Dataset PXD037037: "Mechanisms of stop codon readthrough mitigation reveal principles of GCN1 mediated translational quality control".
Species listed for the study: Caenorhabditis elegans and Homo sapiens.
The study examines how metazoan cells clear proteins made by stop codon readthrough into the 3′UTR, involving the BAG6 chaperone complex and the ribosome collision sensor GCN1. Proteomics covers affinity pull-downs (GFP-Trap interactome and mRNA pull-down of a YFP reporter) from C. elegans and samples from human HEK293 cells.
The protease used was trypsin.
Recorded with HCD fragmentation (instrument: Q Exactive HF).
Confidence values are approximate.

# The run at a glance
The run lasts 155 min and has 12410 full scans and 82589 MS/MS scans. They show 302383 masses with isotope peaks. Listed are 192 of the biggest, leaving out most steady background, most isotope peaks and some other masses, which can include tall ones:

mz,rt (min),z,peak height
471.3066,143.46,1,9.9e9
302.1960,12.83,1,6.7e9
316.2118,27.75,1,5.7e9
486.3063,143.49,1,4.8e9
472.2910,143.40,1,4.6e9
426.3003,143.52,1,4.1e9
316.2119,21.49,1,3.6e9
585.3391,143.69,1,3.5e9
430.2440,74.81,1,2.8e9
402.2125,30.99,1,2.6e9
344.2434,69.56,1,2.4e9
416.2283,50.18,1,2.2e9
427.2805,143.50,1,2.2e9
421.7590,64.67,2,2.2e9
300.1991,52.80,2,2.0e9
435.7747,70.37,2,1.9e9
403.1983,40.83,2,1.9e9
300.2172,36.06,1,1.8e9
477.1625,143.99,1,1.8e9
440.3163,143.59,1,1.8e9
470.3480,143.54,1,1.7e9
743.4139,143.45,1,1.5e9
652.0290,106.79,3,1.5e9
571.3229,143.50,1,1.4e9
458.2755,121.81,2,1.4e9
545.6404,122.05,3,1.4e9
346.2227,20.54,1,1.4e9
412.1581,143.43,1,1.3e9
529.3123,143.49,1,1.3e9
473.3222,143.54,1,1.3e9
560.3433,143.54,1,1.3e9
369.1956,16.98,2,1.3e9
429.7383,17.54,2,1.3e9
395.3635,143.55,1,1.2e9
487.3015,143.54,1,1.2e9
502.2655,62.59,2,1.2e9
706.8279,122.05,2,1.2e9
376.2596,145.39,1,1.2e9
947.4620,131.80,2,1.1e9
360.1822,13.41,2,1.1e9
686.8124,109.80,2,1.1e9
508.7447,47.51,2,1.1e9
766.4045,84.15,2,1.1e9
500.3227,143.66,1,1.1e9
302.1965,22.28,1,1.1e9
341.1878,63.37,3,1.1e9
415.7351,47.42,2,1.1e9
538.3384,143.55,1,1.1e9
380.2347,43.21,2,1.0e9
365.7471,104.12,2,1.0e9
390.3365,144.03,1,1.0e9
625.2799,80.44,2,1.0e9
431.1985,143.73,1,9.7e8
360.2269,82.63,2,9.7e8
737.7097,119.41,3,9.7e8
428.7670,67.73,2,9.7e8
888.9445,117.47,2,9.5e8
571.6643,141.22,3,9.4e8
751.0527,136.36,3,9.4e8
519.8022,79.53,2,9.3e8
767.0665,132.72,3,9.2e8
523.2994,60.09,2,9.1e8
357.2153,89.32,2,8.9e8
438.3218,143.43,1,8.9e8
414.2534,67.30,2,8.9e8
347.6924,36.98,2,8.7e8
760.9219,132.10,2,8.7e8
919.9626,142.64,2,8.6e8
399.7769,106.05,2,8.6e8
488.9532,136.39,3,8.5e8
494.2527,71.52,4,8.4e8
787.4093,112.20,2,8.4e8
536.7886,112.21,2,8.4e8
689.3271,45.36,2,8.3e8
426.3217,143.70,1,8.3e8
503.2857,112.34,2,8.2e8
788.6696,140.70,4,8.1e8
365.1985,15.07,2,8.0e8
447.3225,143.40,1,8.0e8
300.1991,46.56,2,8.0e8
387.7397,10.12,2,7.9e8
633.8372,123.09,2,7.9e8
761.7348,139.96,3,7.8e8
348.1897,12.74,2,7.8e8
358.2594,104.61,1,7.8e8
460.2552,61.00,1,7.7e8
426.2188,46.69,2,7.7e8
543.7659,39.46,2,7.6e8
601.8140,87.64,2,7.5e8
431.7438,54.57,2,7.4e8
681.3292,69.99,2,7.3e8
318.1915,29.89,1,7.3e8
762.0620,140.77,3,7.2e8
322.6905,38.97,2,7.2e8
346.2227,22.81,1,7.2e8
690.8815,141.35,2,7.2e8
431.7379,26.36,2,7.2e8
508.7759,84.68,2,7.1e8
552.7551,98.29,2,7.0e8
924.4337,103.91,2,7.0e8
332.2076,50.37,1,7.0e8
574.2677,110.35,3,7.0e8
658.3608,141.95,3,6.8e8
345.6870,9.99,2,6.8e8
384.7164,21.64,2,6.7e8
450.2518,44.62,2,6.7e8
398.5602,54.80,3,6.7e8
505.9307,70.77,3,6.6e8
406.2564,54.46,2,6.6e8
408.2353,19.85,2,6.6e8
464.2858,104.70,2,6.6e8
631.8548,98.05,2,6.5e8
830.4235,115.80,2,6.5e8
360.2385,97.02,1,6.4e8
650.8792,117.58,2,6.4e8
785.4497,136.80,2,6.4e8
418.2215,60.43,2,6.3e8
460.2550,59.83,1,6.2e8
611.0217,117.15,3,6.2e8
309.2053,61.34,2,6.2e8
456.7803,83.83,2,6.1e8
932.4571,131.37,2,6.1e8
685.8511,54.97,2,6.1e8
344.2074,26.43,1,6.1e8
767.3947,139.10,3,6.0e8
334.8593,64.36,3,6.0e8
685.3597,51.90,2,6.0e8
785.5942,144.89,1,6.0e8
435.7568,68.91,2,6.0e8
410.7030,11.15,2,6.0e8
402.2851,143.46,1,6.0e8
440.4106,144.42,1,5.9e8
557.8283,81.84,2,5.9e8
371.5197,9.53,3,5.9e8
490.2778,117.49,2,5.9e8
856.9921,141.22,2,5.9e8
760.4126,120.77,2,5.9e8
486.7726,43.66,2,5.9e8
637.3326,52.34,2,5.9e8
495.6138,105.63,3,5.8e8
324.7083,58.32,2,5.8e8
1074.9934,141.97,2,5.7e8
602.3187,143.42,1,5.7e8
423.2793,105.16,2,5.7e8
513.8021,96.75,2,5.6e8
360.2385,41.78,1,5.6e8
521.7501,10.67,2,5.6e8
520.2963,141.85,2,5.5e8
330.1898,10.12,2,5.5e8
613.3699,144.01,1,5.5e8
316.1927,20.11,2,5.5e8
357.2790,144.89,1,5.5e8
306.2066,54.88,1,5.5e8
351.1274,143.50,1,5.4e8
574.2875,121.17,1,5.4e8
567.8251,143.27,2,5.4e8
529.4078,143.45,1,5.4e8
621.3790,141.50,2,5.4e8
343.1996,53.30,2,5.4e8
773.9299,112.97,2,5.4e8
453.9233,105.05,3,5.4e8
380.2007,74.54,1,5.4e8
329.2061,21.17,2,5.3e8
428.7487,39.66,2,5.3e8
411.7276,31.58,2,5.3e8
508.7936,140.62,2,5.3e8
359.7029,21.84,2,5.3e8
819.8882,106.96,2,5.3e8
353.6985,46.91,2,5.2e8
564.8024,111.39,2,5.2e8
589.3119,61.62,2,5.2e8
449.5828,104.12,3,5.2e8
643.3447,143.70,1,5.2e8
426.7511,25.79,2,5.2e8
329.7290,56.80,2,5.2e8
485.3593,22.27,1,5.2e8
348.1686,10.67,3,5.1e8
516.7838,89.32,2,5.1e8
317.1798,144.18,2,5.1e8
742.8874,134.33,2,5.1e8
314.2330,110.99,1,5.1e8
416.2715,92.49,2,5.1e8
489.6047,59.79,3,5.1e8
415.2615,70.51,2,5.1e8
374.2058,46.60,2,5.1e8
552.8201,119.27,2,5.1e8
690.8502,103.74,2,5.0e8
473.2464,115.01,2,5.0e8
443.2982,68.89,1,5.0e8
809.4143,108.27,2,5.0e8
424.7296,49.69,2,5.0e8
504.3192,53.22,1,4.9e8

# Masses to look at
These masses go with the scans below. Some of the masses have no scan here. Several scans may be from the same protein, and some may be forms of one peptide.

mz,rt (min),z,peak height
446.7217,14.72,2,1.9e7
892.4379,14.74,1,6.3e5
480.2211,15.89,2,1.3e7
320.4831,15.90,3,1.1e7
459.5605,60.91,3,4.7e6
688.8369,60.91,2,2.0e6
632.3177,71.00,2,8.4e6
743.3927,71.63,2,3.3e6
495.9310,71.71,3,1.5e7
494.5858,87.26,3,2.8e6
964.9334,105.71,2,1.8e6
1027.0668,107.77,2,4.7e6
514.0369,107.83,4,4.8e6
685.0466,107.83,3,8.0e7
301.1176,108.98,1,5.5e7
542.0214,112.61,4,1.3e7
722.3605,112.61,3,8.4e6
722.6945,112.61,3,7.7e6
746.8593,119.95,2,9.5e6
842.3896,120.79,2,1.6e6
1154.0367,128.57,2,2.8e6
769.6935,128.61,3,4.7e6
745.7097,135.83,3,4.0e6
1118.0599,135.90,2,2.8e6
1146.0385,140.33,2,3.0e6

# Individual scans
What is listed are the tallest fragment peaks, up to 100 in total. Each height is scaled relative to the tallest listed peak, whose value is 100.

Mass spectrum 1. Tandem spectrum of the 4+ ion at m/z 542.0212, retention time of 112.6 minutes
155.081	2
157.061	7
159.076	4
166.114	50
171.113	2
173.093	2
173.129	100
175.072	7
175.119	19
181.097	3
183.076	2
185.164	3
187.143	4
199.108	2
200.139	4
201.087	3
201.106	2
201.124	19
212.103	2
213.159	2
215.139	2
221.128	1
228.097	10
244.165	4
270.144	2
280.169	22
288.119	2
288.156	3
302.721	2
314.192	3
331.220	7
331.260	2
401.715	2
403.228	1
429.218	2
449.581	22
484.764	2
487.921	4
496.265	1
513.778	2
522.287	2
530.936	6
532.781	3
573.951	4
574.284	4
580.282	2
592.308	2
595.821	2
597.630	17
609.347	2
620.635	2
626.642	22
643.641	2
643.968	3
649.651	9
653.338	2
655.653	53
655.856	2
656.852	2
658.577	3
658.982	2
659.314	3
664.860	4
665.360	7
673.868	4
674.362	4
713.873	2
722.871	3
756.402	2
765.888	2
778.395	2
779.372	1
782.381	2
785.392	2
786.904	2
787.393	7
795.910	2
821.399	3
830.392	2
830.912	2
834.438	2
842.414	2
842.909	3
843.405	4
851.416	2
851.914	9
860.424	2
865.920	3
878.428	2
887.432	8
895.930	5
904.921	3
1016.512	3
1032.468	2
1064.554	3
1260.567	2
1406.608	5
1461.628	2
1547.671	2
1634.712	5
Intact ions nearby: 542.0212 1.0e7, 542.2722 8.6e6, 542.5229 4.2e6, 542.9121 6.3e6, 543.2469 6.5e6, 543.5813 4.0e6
Possible sequences:
  SLSSAEEDFRQLQDLDRR, 0.99
Peak annotations: 157.061 is SS-H2O internal | 159.076 is SA internal | 166.114 is y2++ | 173.093 is AE-CO internal | 173.129 is a2 | 175.072 is SS internal | 175.119 is y1 | 183.076 is AE-H2O internal | 201.087 is AE internal | 201.124 is b2 | 270.144 is b3-H2O | 280.169 is y4++ | 288.119 is SAE internal | 288.156 is b3 | 314.192 is y2-NH3 | 331.220 is y2 | 401.715 is y6++ | 429.218 is y3-NH3 | 449.581 is y10+++ | 487.921 is y11+++ | 513.778 is y8-NH3++ | 522.287 is y8++ | 530.936 is y12+++ | 573.951 is y13+++ | 574.284 is y13+++ isotope | 597.630 is y14+++ | 626.642 is y15+++ | 655.653 is y16+++ | 664.860 is y10-H2O++ | 665.360 is y10-NH3++ | 673.868 is y10++ | 674.362 is y5 | 722.871 is y11-NH3++ | 785.392 is y6-NH3 | 786.904 is y12-H2O++ | 787.393 is y12-NH3++ | 795.910 is y12++ | 851.416 is b15-H2O++ | 860.424 is b15++ | 887.432 is y14-NH3++

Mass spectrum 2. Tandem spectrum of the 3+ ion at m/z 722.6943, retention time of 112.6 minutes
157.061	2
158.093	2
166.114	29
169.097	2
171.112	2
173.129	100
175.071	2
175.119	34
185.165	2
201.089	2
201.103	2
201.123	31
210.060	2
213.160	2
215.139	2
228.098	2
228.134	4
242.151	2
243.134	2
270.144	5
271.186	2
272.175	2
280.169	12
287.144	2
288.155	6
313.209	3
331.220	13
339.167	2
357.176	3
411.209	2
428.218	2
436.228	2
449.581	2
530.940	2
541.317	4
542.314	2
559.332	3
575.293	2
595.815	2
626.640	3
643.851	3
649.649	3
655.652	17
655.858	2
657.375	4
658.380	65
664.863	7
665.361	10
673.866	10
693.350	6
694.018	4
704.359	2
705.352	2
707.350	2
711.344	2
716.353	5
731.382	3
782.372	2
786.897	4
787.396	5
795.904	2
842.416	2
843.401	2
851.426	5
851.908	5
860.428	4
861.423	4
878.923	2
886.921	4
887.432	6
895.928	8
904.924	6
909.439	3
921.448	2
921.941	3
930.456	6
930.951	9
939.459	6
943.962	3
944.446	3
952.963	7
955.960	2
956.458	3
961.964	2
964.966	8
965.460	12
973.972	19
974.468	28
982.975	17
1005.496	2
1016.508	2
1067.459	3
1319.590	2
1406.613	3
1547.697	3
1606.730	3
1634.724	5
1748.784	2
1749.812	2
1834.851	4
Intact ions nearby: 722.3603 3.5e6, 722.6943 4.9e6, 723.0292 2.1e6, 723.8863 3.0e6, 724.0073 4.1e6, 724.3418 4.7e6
Possible sequences:
  SLSSAEEDFRQLQDLDRR picked at isotope +1, 0.99
Peak annotations: 157.061 is SS-H2O internal | 158.093 is y1-NH3 | 166.114 is y2++ | 173.129 is a2 | 175.071 is SS internal | 175.119 is y1 | 201.089 is AE internal | 201.123 is b2 | 242.151 is QL internal | 270.144 is b3-H2O | 280.169 is y4++ | 288.155 is b3 | 313.209 is y2-H2O | 331.220 is y2 | 357.176 is b4-H2O | 428.218 is b5-H2O | 541.317 is y4-H2O | 559.332 is y4 | 626.640 is y15+++ | 655.652 is y16+++ | 664.863 is y10-H2O++ | 665.361 is y10-NH3++ | 673.866 is y10++ | 693.350 is y17+++ | 716.353 is prec-H2O+++ | 731.382 is y11++ | 786.897 is y12-H2O++ | 787.396 is y12-NH3++ | 795.904 is y12++ | 851.426 is y13-H2O++ | 851.908 is b15-NH3++ | 887.432 is y14-NH3++ | 930.456 is y15-H2O++ | 930.951 is y15-NH3++ | 939.459 is y15++ | 973.972 is y16-H2O++ | 974.468 is y16-NH3++ | 982.975 is y16++ | 1606.730 is b14 | 1834.851 is b16

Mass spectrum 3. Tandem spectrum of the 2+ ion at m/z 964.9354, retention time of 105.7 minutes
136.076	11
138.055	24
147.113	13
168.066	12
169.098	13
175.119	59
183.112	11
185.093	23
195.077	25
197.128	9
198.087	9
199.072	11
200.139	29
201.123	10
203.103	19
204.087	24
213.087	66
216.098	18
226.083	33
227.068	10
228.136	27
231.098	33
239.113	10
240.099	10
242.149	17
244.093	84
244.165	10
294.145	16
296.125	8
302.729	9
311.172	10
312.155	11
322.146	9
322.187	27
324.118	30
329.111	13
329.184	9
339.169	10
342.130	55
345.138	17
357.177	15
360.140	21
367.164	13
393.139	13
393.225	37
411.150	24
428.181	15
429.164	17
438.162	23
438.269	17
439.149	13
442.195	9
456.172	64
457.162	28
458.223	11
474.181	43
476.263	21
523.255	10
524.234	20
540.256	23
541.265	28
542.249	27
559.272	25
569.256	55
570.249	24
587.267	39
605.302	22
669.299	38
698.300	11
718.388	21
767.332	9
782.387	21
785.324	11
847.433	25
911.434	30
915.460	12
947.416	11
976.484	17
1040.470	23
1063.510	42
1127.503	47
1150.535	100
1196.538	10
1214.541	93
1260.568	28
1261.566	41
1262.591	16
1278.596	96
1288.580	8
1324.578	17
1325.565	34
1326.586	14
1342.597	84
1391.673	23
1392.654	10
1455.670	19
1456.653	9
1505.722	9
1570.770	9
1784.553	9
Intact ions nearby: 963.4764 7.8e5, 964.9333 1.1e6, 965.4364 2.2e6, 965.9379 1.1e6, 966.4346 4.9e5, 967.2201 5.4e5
Possible sequences:
  ETENIQSSEEIEM[Oxidation]AFR, 0.99
Peak annotations: 175.119 is y1 | 198.087 is QS-H2O internal | 200.139 is NI-CO internal | 203.103 is a2 | 213.087 is b2-H2O | 216.098 is QS internal | 226.083 is EN-H2O internal | 228.136 is NI internal | 231.098 is b2 | 242.149 is IQ internal | 244.093 is EN internal | 311.172 is IQS-H2O internal | 322.187 is y2 | 329.184 is IQS internal | 339.169 is ENI-H2O internal | 342.130 is b3-H2O | 345.138 is TEN internal | 357.177 is ENI internal | 360.140 is b3 | 393.225 is y3 | 456.172 is b4-H2O | 457.162 is b4-NH3 | 458.223 is TENI internal | 474.181 is b4 | 476.263 is y4-CH4SO | 540.256 is y4 | 559.272 is a5 | 569.256 is b5-H2O | 587.267 is b5 | 605.302 is y5-CH4SO | 669.299 is y5 | 698.300 is b6-NH3 | 718.388 is y6-CH4SO | 782.387 is y6 | 785.324 is b7-NH3 | 847.433 is y7-CH4SO | 911.434 is y7 | 1040.470 is y8 | 1063.510 is y9-CH4SO | 1127.503 is y9 | 1150.535 is y10-CH4SO | 1196.538 is y10-H2O | 1214.541 is y10 | 1260.568 is b11 | 1261.566 is b11 isotope | 1278.596 is y11-CH4SO | 1324.578 is y11-H2O | 1325.565 is y11-NH3 | 1342.597 is y11 | 1391.673 is y12-CH4SO | 1455.670 is y12 | 1505.722 is y13-CH4SO

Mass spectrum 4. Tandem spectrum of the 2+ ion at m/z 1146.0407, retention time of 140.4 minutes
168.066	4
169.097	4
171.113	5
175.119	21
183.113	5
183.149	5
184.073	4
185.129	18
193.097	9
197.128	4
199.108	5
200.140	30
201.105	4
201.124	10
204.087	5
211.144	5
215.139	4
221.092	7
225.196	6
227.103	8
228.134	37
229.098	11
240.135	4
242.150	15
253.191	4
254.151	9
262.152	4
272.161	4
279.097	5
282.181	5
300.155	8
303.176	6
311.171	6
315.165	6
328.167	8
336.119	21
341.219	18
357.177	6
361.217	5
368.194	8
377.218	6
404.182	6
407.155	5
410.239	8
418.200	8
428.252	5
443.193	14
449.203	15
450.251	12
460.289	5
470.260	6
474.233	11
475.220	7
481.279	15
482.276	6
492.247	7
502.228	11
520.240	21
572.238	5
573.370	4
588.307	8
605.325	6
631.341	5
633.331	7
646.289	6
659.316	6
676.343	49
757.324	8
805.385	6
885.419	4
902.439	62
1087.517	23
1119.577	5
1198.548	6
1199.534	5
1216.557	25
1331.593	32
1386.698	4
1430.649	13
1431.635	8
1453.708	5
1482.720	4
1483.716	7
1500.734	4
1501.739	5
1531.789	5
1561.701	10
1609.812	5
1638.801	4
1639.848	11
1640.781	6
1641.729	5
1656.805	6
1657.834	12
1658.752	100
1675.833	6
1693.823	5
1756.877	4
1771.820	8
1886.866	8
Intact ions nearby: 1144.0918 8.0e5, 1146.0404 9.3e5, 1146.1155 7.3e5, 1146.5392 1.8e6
Possible sequences:
  ALGYDLPMVDEGQPEPEFQR, 0.99
Peak annotations: 171.113 is LG internal | 175.119 is y1 | 183.149 is LP-CO internal | 185.129 is b2 | 193.097 is GY-CO internal | 199.108 is PE-CO internal | 211.144 is LP internal | 221.092 is GY internal | 227.103 is PE internal | 242.150 is b3 | 279.097 is YD internal | 303.176 is y2 | 328.167 is PMV internal | 336.119 is GYD internal | 449.203 is LGYD internal | 450.251 is y3 | 492.247 is a5 | 502.228 is b5-H2O | 520.240 is b5 | 572.238 is PMVDE internal | 633.331 is b6 | 659.316 is y5-NH3 | 676.343 is y5 | 805.385 is y6 | 885.419 is y7-NH3 | 902.439 is y7 | 1087.517 is y9 | 1198.548 is y10-H2O | 1199.534 is y10-NH3 | 1216.557 is y10 | 1331.593 is y11 | 1430.649 is y12 | 1561.701 is y13 | 1641.729 is y14-NH3 | 1658.752 is y14 | 1771.820 is y15 | 1886.866 is y16

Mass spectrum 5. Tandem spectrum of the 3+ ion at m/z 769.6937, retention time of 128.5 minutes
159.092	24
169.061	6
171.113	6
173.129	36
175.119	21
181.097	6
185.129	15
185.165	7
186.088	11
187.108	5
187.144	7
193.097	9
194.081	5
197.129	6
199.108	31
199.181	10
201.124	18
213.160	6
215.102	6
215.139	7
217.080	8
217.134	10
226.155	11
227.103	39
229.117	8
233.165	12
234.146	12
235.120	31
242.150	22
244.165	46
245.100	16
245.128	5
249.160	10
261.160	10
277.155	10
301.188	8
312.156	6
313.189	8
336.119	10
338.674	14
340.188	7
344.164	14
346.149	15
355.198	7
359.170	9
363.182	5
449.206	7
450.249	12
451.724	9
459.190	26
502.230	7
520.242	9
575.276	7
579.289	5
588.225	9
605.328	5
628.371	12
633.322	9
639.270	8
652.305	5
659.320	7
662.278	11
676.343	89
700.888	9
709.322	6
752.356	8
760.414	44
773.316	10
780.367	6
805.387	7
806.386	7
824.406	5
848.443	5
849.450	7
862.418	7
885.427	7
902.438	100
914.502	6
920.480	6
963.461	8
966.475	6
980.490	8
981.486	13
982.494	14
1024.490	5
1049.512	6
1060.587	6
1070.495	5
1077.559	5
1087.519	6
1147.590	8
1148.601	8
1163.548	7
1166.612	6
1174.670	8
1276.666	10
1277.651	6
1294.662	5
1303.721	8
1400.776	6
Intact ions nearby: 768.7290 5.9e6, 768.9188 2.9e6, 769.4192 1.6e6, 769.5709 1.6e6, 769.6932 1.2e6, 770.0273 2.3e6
Compared with scan 4, the neutral mass is about 15.99 Da heavier. The peaks in common include scan 4's b5, b6, y1, y3, y5, y6, y7 and y9.
Possible sequences:
  ALGYDLPM[Oxidation]VDEGQPEPEFQR, 0.99
Peak annotations: 175.119 is y1 | 185.129 is b2 | 242.150 is b3 | 336.119 is GYD internal | 338.674 is y5++ | 344.164 is PM[Oxidation]V internal | 449.206 is LGYD internal | 450.249 is y3 | 451.724 is y7++ | 459.190 is PM[Oxidation]VD internal | 502.230 is b5-H2O | 520.242 is b5 | 579.289 is y4 | 605.328 is a6 | 633.322 is b6 | 659.320 is y5-NH3 | 676.343 is y5 | 805.387 is y6 | 806.386 is y6 isotope | 902.438 is y7 | 1070.495 is y9-NH3 | 1087.519 is y9

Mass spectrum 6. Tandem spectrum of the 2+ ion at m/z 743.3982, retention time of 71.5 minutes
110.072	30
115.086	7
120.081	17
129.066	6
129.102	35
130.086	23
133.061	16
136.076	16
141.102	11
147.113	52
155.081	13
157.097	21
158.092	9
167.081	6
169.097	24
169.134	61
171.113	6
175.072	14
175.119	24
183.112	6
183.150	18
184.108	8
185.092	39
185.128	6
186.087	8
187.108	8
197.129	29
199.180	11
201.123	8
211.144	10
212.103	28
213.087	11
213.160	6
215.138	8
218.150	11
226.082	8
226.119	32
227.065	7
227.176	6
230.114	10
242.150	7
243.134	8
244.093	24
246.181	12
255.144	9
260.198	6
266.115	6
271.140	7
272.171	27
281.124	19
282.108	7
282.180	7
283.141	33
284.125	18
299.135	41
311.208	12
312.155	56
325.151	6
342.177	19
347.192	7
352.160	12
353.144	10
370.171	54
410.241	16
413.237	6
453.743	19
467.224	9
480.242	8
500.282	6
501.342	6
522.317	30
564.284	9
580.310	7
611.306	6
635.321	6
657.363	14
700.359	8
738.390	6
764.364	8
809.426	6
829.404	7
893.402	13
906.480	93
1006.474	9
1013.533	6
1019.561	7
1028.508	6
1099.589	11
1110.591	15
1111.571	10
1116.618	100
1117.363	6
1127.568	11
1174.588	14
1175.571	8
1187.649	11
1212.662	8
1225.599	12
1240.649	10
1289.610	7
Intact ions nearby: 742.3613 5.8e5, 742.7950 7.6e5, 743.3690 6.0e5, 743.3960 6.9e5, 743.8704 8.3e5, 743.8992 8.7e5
Possible sequences:
  SPNAPIPATDLHPR, 0.99
Peak annotations: 110.072 is immonium H | 157.097 is a2 | 158.092 is y1-NH3 | 167.081 is b2-H2O | 175.119 is y1 | 185.092 is b2 | 255.144 is y2-NH3 | 271.140 is a3 | 272.171 is y2 | 281.124 is b3-H2O | 282.108 is b3-NH3 | 282.180 is API internal | 283.141 is PNA internal | 299.135 is b3 | 342.177 is a4 | 352.160 is b4-H2O | 353.144 is b4-NH3 | 370.171 is b4 | 453.743 is y8++ | 467.224 is b5 | 522.317 is y4 | 580.310 is b6 | 738.390 is y6 | 809.426 is y7 | 906.480 is y8 | 1019.561 is y9 | 1099.589 is y10-NH3 | 1116.618 is y10 | 1187.649 is y11

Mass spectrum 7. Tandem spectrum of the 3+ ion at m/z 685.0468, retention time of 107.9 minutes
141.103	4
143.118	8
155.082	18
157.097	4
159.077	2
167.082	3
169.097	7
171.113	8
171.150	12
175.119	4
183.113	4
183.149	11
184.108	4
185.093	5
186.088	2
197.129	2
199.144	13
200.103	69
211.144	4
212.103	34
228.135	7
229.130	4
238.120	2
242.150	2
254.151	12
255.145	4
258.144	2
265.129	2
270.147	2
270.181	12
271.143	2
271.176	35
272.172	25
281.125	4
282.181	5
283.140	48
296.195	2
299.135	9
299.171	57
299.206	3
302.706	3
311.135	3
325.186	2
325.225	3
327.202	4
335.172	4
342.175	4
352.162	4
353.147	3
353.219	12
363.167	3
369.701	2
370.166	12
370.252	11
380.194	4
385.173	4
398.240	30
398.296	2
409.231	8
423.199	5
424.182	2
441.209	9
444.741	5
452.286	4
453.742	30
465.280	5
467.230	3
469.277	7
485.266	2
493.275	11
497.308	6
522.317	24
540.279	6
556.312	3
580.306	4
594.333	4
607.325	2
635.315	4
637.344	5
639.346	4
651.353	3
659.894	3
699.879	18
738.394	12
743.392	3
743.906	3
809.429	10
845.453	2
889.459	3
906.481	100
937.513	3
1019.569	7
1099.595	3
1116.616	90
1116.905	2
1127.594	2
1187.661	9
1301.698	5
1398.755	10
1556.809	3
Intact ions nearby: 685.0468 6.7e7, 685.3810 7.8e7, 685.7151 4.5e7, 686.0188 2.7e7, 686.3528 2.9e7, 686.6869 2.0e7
Against scan 6, this peptide measures about 567.34 Da heavier. The peaks in common include that scan's y4, y6, y7, y8, y8++, y9, y10 and y11. Moved by the same mass: scan 6's b4 to 937.513 (b11 here).
Possible sequences:
  GAAVVVASPNAPIPATDLHPR, 0.99
Peak annotations: 141.103 is AP-CO internal | 143.118 is AV-CO internal | 157.097 is SP-CO internal | 159.077 is AS internal | 167.082 is SP-H2O internal | 169.097 is AP internal | 171.113 is AV internal | 171.150 is VV-CO internal | 175.119 is y1 | 183.149 is PI-CO internal | 184.108 is PN-CO internal | 185.093 is SP internal | 186.088 is NA internal | 199.144 is VV internal | 200.103 is b3 | 211.144 is PI internal | 212.103 is PN internal | 242.150 is AAV internal | 255.145 is y2-NH3 | 258.144 is VAS internal | 270.147 is PAT internal | 270.181 is AVV internal | 271.176 is a4 | 272.172 is y2 | 281.125 is SPN-H2O internal | 282.181 is API internal | 283.140 is PNA internal | 299.135 is SPN internal | 299.171 is b4 | 369.701 is y6++ | 380.194 is PNAP internal | 385.173 is PATD internal | 398.240 is b5 | 409.231 is y3 | 444.741 is y8-H2O++ | 453.742 is y8++ | 493.275 is PNAPI internal | 497.308 is b6 | 522.317 is y4 | 594.333 is y11++ | 635.315 is PATDLH internal | 637.344 is y5 | 651.353 is y12++ | 699.879 is y13++ | 738.394 is y6 | 743.392 is y14++ | 809.429 is y7 | 889.459 is y8-NH3 | 906.481 is y8 | 937.513 is b11 | 1019.569 is y9 | 1099.595 is y10-NH3 | 1116.616 is y10 | 1187.661 is y11 | 1301.698 is y12 | 1398.755 is y13 | 1556.809 is y15

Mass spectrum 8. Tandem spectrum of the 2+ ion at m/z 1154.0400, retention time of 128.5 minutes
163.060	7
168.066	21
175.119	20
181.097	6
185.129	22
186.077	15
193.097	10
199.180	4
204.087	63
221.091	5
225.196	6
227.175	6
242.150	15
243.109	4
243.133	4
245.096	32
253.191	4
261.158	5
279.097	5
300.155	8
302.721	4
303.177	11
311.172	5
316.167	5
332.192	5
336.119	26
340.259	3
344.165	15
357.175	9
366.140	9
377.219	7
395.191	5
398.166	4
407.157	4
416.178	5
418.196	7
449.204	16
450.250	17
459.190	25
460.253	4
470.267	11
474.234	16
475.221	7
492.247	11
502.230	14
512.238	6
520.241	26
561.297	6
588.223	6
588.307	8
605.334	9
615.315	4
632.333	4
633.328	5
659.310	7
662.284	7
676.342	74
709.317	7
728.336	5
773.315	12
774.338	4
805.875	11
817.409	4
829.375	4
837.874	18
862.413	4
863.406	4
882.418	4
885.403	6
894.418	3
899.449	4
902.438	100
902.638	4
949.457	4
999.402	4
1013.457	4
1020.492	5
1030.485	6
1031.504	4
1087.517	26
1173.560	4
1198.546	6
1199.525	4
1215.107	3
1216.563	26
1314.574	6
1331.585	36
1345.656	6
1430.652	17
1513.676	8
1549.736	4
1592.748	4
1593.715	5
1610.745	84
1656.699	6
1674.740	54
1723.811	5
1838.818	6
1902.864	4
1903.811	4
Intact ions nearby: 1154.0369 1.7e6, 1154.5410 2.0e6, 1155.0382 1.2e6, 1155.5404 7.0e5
Same neutral mass as scan 5, at another charge and at about the same time. The peaks in common include scan 5's b3, b5, b6, y1, y3, y5, y7 and y9.
Possible sequences:
  ALGYDLPM[Oxidation]VDEGQPEPEFQR, 0.99
Peak annotations: 175.119 is y1 | 185.129 is b2 | 193.097 is GY-CO internal | 221.091 is GY internal | 242.150 is b3 | 245.096 is PM[Oxidation] internal | 279.097 is YD internal | 303.177 is y2 | 336.119 is GYD internal | 344.165 is PM[Oxidation]V internal | 449.204 is LGYD internal | 450.250 is y3 | 459.190 is PM[Oxidation]VD internal | 492.247 is a5 | 502.230 is b5-H2O | 520.241 is b5 | 605.334 is a6 | 615.315 is b6-H2O | 633.328 is b6 | 659.310 is y5-NH3 | 676.342 is y5 | 805.875 is y14-CH4SO++ | 837.874 is y14++ | 862.413 is y15-CH4SO++ | 885.403 is y7-NH3 | 894.418 is y15++ | 902.438 is y7 | 1013.457 is y8-NH3 | 1030.485 is y8 | 1087.517 is y9 | 1198.546 is y10-H2O | 1199.525 is y10-NH3 | 1216.563 is y10 | 1314.574 is y11-NH3 | 1331.585 is y11 | 1430.652 is y12 | 1610.745 is y14-CH4SO | 1674.740 is y14 | 1902.864 is y16

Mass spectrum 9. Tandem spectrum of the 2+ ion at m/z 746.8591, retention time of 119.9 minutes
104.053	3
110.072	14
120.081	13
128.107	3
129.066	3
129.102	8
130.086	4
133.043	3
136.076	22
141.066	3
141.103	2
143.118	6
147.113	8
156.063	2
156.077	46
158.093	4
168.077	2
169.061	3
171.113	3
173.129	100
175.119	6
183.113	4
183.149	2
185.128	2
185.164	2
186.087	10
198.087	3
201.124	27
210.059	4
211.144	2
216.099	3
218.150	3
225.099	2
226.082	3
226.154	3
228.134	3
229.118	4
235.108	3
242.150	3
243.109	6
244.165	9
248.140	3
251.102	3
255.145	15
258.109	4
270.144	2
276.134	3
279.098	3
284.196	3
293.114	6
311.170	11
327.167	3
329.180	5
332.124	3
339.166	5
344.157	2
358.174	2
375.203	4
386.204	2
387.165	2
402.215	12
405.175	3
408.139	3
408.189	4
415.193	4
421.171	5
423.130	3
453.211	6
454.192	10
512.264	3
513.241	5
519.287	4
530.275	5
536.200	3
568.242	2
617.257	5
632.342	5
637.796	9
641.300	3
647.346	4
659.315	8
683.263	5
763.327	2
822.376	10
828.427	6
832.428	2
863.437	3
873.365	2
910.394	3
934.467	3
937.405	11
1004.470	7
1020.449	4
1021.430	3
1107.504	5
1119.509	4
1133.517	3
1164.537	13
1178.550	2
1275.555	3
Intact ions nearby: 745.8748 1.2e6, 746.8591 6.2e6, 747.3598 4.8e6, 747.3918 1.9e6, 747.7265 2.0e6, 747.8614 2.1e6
Possible sequences:
  SIQGGLDYEQFVH, 0.99
Peak annotations: 110.072 is immonium H | 120.081 is immonium F | 136.076 is immonium Y | 143.118 is GL-CO internal | 156.077 is y1 | 158.093 is QG-CO internal | 171.113 is GL internal | 173.129 is a2 | 183.113 is b2-H2O | 186.087 is QG internal | 201.124 is b2 | 228.134 is GGL internal | 229.118 is LD internal | 242.150 is IQ internal | 243.109 is QGG internal | 248.140 is QF-CO internal | 251.102 is DY-CO internal | 255.145 is y2 | 258.109 is EQ internal | 276.134 is QF internal | 279.098 is DY internal | 293.114 is YE internal | 311.170 is b3-H2O | 329.180 is b3 | 375.203 is QFV internal | 386.204 is b4 | 387.165 is EQF-H2O internal | 402.215 is y3 | 405.175 is EQF internal | 408.139 is DYE internal | 421.171 is YEQ internal | 512.264 is y4-H2O | 513.241 is y4-NH3 | 530.275 is y4 | 536.200 is DYEQ internal | 568.242 is YEQF internal | 637.796 is y11-H2O++ | 641.300 is y5-H2O | 659.315 is y5 | 822.376 is y6 | 937.405 is y7 | 1107.504 is y9 | 1164.537 is y10 | 1275.555 is y11-NH3

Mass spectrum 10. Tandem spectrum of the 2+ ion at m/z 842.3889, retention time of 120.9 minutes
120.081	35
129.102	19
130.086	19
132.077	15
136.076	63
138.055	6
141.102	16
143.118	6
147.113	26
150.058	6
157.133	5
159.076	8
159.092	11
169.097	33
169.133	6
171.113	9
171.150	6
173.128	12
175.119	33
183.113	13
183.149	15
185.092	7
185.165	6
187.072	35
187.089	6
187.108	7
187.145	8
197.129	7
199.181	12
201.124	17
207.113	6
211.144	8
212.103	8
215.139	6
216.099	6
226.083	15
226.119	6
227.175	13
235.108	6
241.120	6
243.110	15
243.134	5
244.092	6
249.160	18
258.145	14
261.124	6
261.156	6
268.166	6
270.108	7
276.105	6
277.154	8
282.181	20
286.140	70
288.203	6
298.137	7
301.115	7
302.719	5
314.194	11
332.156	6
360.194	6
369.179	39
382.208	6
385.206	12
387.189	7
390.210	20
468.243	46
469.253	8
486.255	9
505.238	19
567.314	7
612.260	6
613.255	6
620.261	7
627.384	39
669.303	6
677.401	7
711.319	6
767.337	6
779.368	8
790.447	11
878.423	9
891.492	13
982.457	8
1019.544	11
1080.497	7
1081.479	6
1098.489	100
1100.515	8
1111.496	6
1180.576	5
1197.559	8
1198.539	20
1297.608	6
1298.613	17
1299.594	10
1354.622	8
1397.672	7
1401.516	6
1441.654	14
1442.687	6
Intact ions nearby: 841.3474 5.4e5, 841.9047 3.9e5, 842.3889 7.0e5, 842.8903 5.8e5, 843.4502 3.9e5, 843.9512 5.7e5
Possible sequences:
  NQSGVSEEALREFSM, 0.90
Peak annotations: 120.081 is immonium F | 150.058 is y1 | 226.083 is b2-NH3 | 243.110 is b2 | 669.303 is y5 | 982.457 is y8 | 1111.496 is y9 | 1198.539 is y10 | 1297.608 is y11 | 1354.622 is y12 | 1441.654 is y13

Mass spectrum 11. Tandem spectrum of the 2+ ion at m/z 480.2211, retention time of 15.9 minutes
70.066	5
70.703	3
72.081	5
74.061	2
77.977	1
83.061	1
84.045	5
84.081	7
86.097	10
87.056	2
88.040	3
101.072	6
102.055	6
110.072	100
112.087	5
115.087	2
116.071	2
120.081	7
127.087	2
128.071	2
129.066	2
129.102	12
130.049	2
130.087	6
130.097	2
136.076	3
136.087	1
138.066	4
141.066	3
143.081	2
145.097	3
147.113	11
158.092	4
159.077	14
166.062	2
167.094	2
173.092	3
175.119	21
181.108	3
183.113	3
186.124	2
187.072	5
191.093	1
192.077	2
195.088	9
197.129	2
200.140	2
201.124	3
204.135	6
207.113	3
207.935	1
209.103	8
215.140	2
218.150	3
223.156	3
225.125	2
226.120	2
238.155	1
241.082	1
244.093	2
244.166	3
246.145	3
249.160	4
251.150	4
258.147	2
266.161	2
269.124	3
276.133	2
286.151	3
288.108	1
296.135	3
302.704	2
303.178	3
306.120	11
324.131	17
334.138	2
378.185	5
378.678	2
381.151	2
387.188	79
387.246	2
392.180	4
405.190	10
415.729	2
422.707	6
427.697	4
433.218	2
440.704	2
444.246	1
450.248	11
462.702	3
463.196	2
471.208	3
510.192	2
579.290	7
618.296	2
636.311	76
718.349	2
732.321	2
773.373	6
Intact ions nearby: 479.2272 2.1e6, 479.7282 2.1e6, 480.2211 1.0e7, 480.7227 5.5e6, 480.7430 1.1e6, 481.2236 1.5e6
Possible sequences:
  DAHGEFQR, 0.99
Peak annotations: 84.045 is immonium E-H2O | 88.040 is a1 | 101.072 is immonium Q | 102.055 is immonium E | 110.072 is immonium H | 112.087 is immonium R-NH3 | 120.081 is immonium F | 158.092 is y1-NH3 | 159.077 is a2 | 167.094 is HG-CO internal | 175.119 is y1 | 181.108 is AH-CO internal | 187.072 is b2 | 195.088 is HG internal | 209.103 is AH internal | 276.133 is FQ internal | 286.151 is y2-NH3 | 296.135 is a3 | 303.178 is y2 | 306.120 is b3-H2O | 324.131 is b3 | 334.138 is GEF internal | 378.185 is y6-H2O++ | 378.678 is y6-NH3++ | 381.151 is b4 | 387.188 is y6++ | 422.707 is y7++ | 433.218 is y3-NH3 | 450.248 is y3 | 510.192 is b5 | 579.290 is y4 | 618.296 is y5-H2O | 636.311 is y5 | 773.373 is y6

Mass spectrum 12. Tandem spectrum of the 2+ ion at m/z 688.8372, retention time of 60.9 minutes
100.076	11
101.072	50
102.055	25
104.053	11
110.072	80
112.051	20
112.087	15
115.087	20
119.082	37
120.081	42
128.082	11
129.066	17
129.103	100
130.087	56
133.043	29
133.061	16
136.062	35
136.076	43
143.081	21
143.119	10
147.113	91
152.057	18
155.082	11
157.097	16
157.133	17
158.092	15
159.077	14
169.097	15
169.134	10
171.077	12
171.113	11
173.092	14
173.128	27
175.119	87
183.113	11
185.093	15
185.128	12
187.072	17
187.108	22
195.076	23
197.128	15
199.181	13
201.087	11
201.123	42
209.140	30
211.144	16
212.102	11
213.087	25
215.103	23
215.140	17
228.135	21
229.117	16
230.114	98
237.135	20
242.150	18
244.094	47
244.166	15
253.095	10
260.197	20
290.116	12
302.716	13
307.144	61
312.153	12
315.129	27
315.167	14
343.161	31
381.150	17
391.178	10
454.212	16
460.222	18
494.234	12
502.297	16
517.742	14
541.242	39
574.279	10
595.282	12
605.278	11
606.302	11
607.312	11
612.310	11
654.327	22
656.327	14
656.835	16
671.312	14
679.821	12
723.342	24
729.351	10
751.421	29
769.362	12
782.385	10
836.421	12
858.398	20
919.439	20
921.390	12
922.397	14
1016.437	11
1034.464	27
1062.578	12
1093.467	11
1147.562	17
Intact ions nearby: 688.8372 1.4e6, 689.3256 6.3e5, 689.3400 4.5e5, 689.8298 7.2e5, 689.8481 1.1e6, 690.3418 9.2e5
Possible sequences:
  TQIDHQISFC[Carbamidomethyl]K, 0.99
Peak annotations: 101.072 is immonium Q | 110.072 is immonium H | 120.081 is immonium F | 129.103 is y1-H2O | 130.087 is y1-NH3 | 133.043 is immonium C(cam) | 147.113 is y1 | 212.102 is b2-H2O | 213.087 is b2-NH3 | 230.114 is b2 | 290.116 is y2-NH3 | 307.144 is y2 | 381.150 is DHQ internal | 454.212 is y3 | 460.222 is y7++ | 494.234 is QIDH internal | 517.742 is y8++ | 541.242 is y4 | 574.279 is y9++ | 595.282 is b5 | 654.327 is y5 | 679.821 is prec-H2O++ | 723.342 is b6 | 782.385 is y6 | 836.421 is b7 | 919.439 is y7 | 1034.464 is y8 | 1147.562 is y9

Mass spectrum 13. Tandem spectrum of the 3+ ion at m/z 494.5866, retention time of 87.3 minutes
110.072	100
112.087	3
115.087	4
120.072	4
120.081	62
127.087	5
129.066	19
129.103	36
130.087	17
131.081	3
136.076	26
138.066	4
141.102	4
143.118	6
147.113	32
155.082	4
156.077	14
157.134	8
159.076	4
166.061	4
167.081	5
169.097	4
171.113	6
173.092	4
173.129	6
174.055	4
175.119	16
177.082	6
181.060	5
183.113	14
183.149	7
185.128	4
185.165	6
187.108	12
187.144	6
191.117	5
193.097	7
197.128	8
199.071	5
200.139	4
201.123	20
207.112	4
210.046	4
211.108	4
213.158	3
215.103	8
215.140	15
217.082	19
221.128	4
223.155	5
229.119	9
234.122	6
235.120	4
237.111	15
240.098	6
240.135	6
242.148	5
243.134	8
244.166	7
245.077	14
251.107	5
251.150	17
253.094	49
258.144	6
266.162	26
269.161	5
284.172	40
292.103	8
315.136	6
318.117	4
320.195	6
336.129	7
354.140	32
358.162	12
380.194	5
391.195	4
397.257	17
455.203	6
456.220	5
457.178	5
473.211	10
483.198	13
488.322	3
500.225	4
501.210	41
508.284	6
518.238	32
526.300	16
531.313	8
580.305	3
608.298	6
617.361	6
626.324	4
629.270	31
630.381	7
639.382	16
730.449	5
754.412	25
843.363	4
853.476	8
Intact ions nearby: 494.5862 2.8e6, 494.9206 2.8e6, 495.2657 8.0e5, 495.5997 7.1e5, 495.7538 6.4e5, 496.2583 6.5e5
Possible sequences:
  HDTFQVDLELHK, 0.99
Peak annotations: 110.072 is immonium H | 120.081 is immonium F | 129.103 is y1-H2O | 130.087 is y1-NH3 | 147.113 is y1 | 187.108 is VD-CO internal | 199.071 is DT-H2O internal | 201.123 is DL-CO internal | 215.103 is VD internal | 215.140 is LE-CO internal | 217.082 is DT internal | 223.155 is LH-CO internal | 229.119 is DL internal | 243.134 is LE internal | 251.107 is b4++ | 251.150 is LH internal | 253.094 is b2 | 266.162 is y2-H2O | 284.172 is y2 | 315.136 is b5++ | 320.195 is y5++ | 336.129 is b3-H2O | 354.140 is b3 | 358.162 is DLE internal | 380.194 is ELH internal | 397.257 is y3 | 473.211 is a4 | 483.198 is b4-H2O | 501.210 is b4 | 508.284 is y4-H2O | 526.300 is y4 | 629.270 is b5 | 639.382 is y5 | 754.412 is y6 | 843.363 is b7 | 853.476 is y7

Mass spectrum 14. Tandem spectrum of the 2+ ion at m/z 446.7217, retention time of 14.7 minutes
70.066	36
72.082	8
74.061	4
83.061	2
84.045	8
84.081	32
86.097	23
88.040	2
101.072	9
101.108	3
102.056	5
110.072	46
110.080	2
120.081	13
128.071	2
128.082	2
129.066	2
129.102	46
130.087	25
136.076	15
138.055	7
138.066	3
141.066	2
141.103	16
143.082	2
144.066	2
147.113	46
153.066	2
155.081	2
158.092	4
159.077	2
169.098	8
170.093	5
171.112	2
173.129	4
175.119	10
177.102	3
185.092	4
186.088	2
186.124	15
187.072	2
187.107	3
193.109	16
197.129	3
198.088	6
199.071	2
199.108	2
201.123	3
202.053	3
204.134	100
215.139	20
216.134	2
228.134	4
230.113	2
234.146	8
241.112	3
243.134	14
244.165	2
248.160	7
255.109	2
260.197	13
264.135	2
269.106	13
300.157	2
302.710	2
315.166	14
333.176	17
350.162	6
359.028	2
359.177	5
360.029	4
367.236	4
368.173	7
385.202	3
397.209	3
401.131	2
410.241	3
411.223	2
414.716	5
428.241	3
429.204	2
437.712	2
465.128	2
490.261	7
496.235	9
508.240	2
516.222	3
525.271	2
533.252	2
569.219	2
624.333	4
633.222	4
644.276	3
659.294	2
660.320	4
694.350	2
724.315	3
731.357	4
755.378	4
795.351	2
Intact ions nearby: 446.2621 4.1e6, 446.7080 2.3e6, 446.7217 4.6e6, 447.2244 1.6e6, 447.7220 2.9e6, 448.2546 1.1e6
Possible sequences:
  HMVQYSK, 0.99
Peak annotations: 72.082 is immonium V | 84.045 is immonium Q-NH3 | 84.081 is immonium K-NH3 | 101.072 is immonium Q | 101.108 is immonium K | 110.072 is immonium H | 129.102 is y1-H2O | 130.087 is y1-NH3 | 136.076 is immonium Y | 147.113 is y1 | 216.134 is y2-H2O | 234.146 is y2 | 241.112 is a2 | 269.106 is b2 | 350.162 is b3-H2O | 359.177 is MVQ internal | 368.173 is b3 | 397.209 is y3 | 437.712 is prec-H2O++ | 496.235 is b4 | 508.240 is y4-NH3 | 525.271 is y4 | 624.333 is y5 | 659.294 is b5 | 755.378 is y6

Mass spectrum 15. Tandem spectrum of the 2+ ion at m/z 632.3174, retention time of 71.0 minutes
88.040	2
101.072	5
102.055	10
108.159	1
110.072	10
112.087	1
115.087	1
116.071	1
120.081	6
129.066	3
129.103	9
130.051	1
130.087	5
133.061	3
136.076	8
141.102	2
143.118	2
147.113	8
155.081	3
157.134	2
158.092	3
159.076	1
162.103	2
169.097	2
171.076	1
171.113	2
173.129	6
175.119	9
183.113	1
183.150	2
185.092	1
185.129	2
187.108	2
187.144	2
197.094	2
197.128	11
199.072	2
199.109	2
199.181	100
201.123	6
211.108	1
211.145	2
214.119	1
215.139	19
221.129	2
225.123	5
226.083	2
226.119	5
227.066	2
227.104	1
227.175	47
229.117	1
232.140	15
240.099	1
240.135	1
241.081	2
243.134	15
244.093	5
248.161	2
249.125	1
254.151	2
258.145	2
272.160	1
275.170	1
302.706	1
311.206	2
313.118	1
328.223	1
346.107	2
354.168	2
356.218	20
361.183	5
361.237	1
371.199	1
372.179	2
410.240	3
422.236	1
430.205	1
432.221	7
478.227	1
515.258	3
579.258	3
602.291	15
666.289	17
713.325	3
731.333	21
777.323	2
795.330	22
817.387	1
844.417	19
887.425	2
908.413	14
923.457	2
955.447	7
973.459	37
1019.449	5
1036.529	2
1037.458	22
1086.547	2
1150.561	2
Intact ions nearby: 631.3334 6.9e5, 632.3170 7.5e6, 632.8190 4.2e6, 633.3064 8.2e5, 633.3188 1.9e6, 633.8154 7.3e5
Possible sequences:
  LIEIESM[Oxidation]AEGR, 0.99
Peak annotations: 102.055 is immonium E | 112.087 is immonium R-NH3 | 158.092 is y1-NH3 | 175.119 is y1 | 199.181 is a2 | 215.139 is IE-CO internal | 225.123 is IE-H2O internal | 227.175 is b2 | 232.140 is y2 | 243.134 is IE internal | 328.223 is a3 | 354.168 is EIE-H2O internal | 356.218 is b3 | 361.183 is y3 | 372.179 is EIE internal | 432.221 is y4 | 515.258 is y5-CH4SO | 579.258 is y5 | 602.291 is y6-CH4SO | 666.289 is y6 | 731.333 is y7-CH4SO | 777.323 is y7-H2O | 795.330 is y7 | 844.417 is y8-CH4SO | 908.413 is y8 | 973.459 is y9-CH4SO | 1019.449 is y9-H2O | 1037.458 is y9 | 1086.547 is y10-CH4SO

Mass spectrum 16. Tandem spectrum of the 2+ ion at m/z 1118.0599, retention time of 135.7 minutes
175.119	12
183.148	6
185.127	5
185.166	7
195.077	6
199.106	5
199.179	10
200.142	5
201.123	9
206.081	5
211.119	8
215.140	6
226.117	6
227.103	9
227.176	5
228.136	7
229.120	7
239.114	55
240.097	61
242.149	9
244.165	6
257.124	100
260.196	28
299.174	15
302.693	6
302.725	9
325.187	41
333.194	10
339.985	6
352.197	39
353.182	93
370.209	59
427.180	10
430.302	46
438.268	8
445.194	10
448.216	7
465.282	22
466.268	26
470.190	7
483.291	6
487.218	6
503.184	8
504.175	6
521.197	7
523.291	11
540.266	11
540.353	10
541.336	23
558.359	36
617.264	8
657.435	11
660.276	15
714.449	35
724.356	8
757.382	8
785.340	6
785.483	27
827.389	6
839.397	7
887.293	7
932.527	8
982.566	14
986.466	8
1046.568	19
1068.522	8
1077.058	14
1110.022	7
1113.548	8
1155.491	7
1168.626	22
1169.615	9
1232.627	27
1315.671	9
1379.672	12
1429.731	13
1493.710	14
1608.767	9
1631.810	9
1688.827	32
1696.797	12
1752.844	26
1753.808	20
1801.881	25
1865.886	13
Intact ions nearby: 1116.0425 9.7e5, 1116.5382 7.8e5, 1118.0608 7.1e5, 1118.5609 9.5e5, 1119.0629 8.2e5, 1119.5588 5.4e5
Possible sequences:
  QQILGSDNFGENM[Oxidation]AGVQGLLK, 0.99
Peak annotations: 199.179 is IL-CO internal | 227.176 is IL internal | 228.136 is VQ internal | 239.114 is b2-H2O | 240.097 is b2-NH3 | 242.149 is QI internal | 257.124 is b2 | 260.196 is y2 | 352.197 is b3-H2O | 353.182 is b3-NH3 | 370.209 is b3 | 430.302 is y4 | 465.282 is b4-H2O | 466.268 is b4-NH3 | 483.291 is b4 | 523.291 is b5-NH3 | 541.336 is y5-NH3 | 558.359 is y5 | 657.435 is y6 | 714.449 is y7 | 724.356 is b7-H2O | 785.483 is y8 | 839.397 is b8-NH3 | 932.527 is y9 | 982.566 is y10-CH4SO | 986.466 is b9-NH3 | 1046.568 is y10 | 1168.626 is y12-CH4SO | 1232.627 is y12 | 1608.767 is y15 | 1631.810 is y16-CH4SO | 1688.827 is y17-CH4SO | 1752.844 is y17 | 1865.886 is y18

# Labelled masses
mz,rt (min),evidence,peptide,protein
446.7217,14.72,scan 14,HMVQYSK,ril-1
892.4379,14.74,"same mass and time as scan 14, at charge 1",HMVQYSK,ril-1
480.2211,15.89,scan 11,DAHGEFQR,spc-1
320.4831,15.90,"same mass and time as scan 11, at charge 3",DAHGEFQR,spc-1
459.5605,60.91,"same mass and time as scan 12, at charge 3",TQIDHQISFC[Carbamidomethyl]K,col-95
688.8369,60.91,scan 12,TQIDHQISFC[Carbamidomethyl]K,col-95
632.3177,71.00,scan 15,LIEIESM[Oxidation]AEGR,spc-1
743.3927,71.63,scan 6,SPNAPIPATDLHPR,ril-1
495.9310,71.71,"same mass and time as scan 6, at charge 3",SPNAPIPATDLHPR,ril-1
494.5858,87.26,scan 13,HDTFQVDLELHK,spc-1
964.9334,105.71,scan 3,ETENIQSSEEIEM[Oxidation]AFR,spc-1
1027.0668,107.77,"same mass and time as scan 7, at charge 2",GAAVVVASPNAPIPATDLHPR,ril-1
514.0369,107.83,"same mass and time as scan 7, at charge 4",GAAVVVASPNAPIPATDLHPR,ril-1
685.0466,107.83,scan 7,GAAVVVASPNAPIPATDLHPR,ril-1
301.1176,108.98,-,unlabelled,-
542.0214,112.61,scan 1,SLSSAEEDFRQLQDLDRR,spc-1
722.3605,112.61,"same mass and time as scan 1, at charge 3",SLSSAEEDFRQLQDLDRR,spc-1
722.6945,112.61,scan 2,SLSSAEEDFRQLQDLDRR picked at isotope +1,spc-1
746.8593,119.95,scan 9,SIQGGLDYEQFVH,spc-1
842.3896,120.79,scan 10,NQSGVSEEALREFSM,spc-1
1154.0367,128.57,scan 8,ALGYDLPM[Oxidation]VDEGQPEPEFQR,spc-1
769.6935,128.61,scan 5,ALGYDLPM[Oxidation]VDEGQPEPEFQR,spc-1
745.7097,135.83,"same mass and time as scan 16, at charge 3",QQILGSDNFGENM[Oxidation]AGVQGLLK,spc-1
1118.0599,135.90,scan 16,QQILGSDNFGENM[Oxidation]AGVQGLLK,spc-1
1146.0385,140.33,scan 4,ALGYDLPMVDEGQPEPEFQR,spc-1

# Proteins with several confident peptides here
- Scans 1, 2, 3, 4, 5, 8, 9, 10, 11, 13, 15 and 16: 9 peptides of Spectrin alpha chain (spc-1, G4S034). These scans cover residues 1850-1870, 1872-1883, 1918-1928, 2091-2116, 2270-2284, 2308-2327, 2353-2368 and 2410-2422 of its 2427 residues.
- Scans 6, 7 and 14: 3 peptides of RNAi-Induced Longevity (ril-1, O17694). These scans cover residues 19-39 and 90-96 of its 139 residues.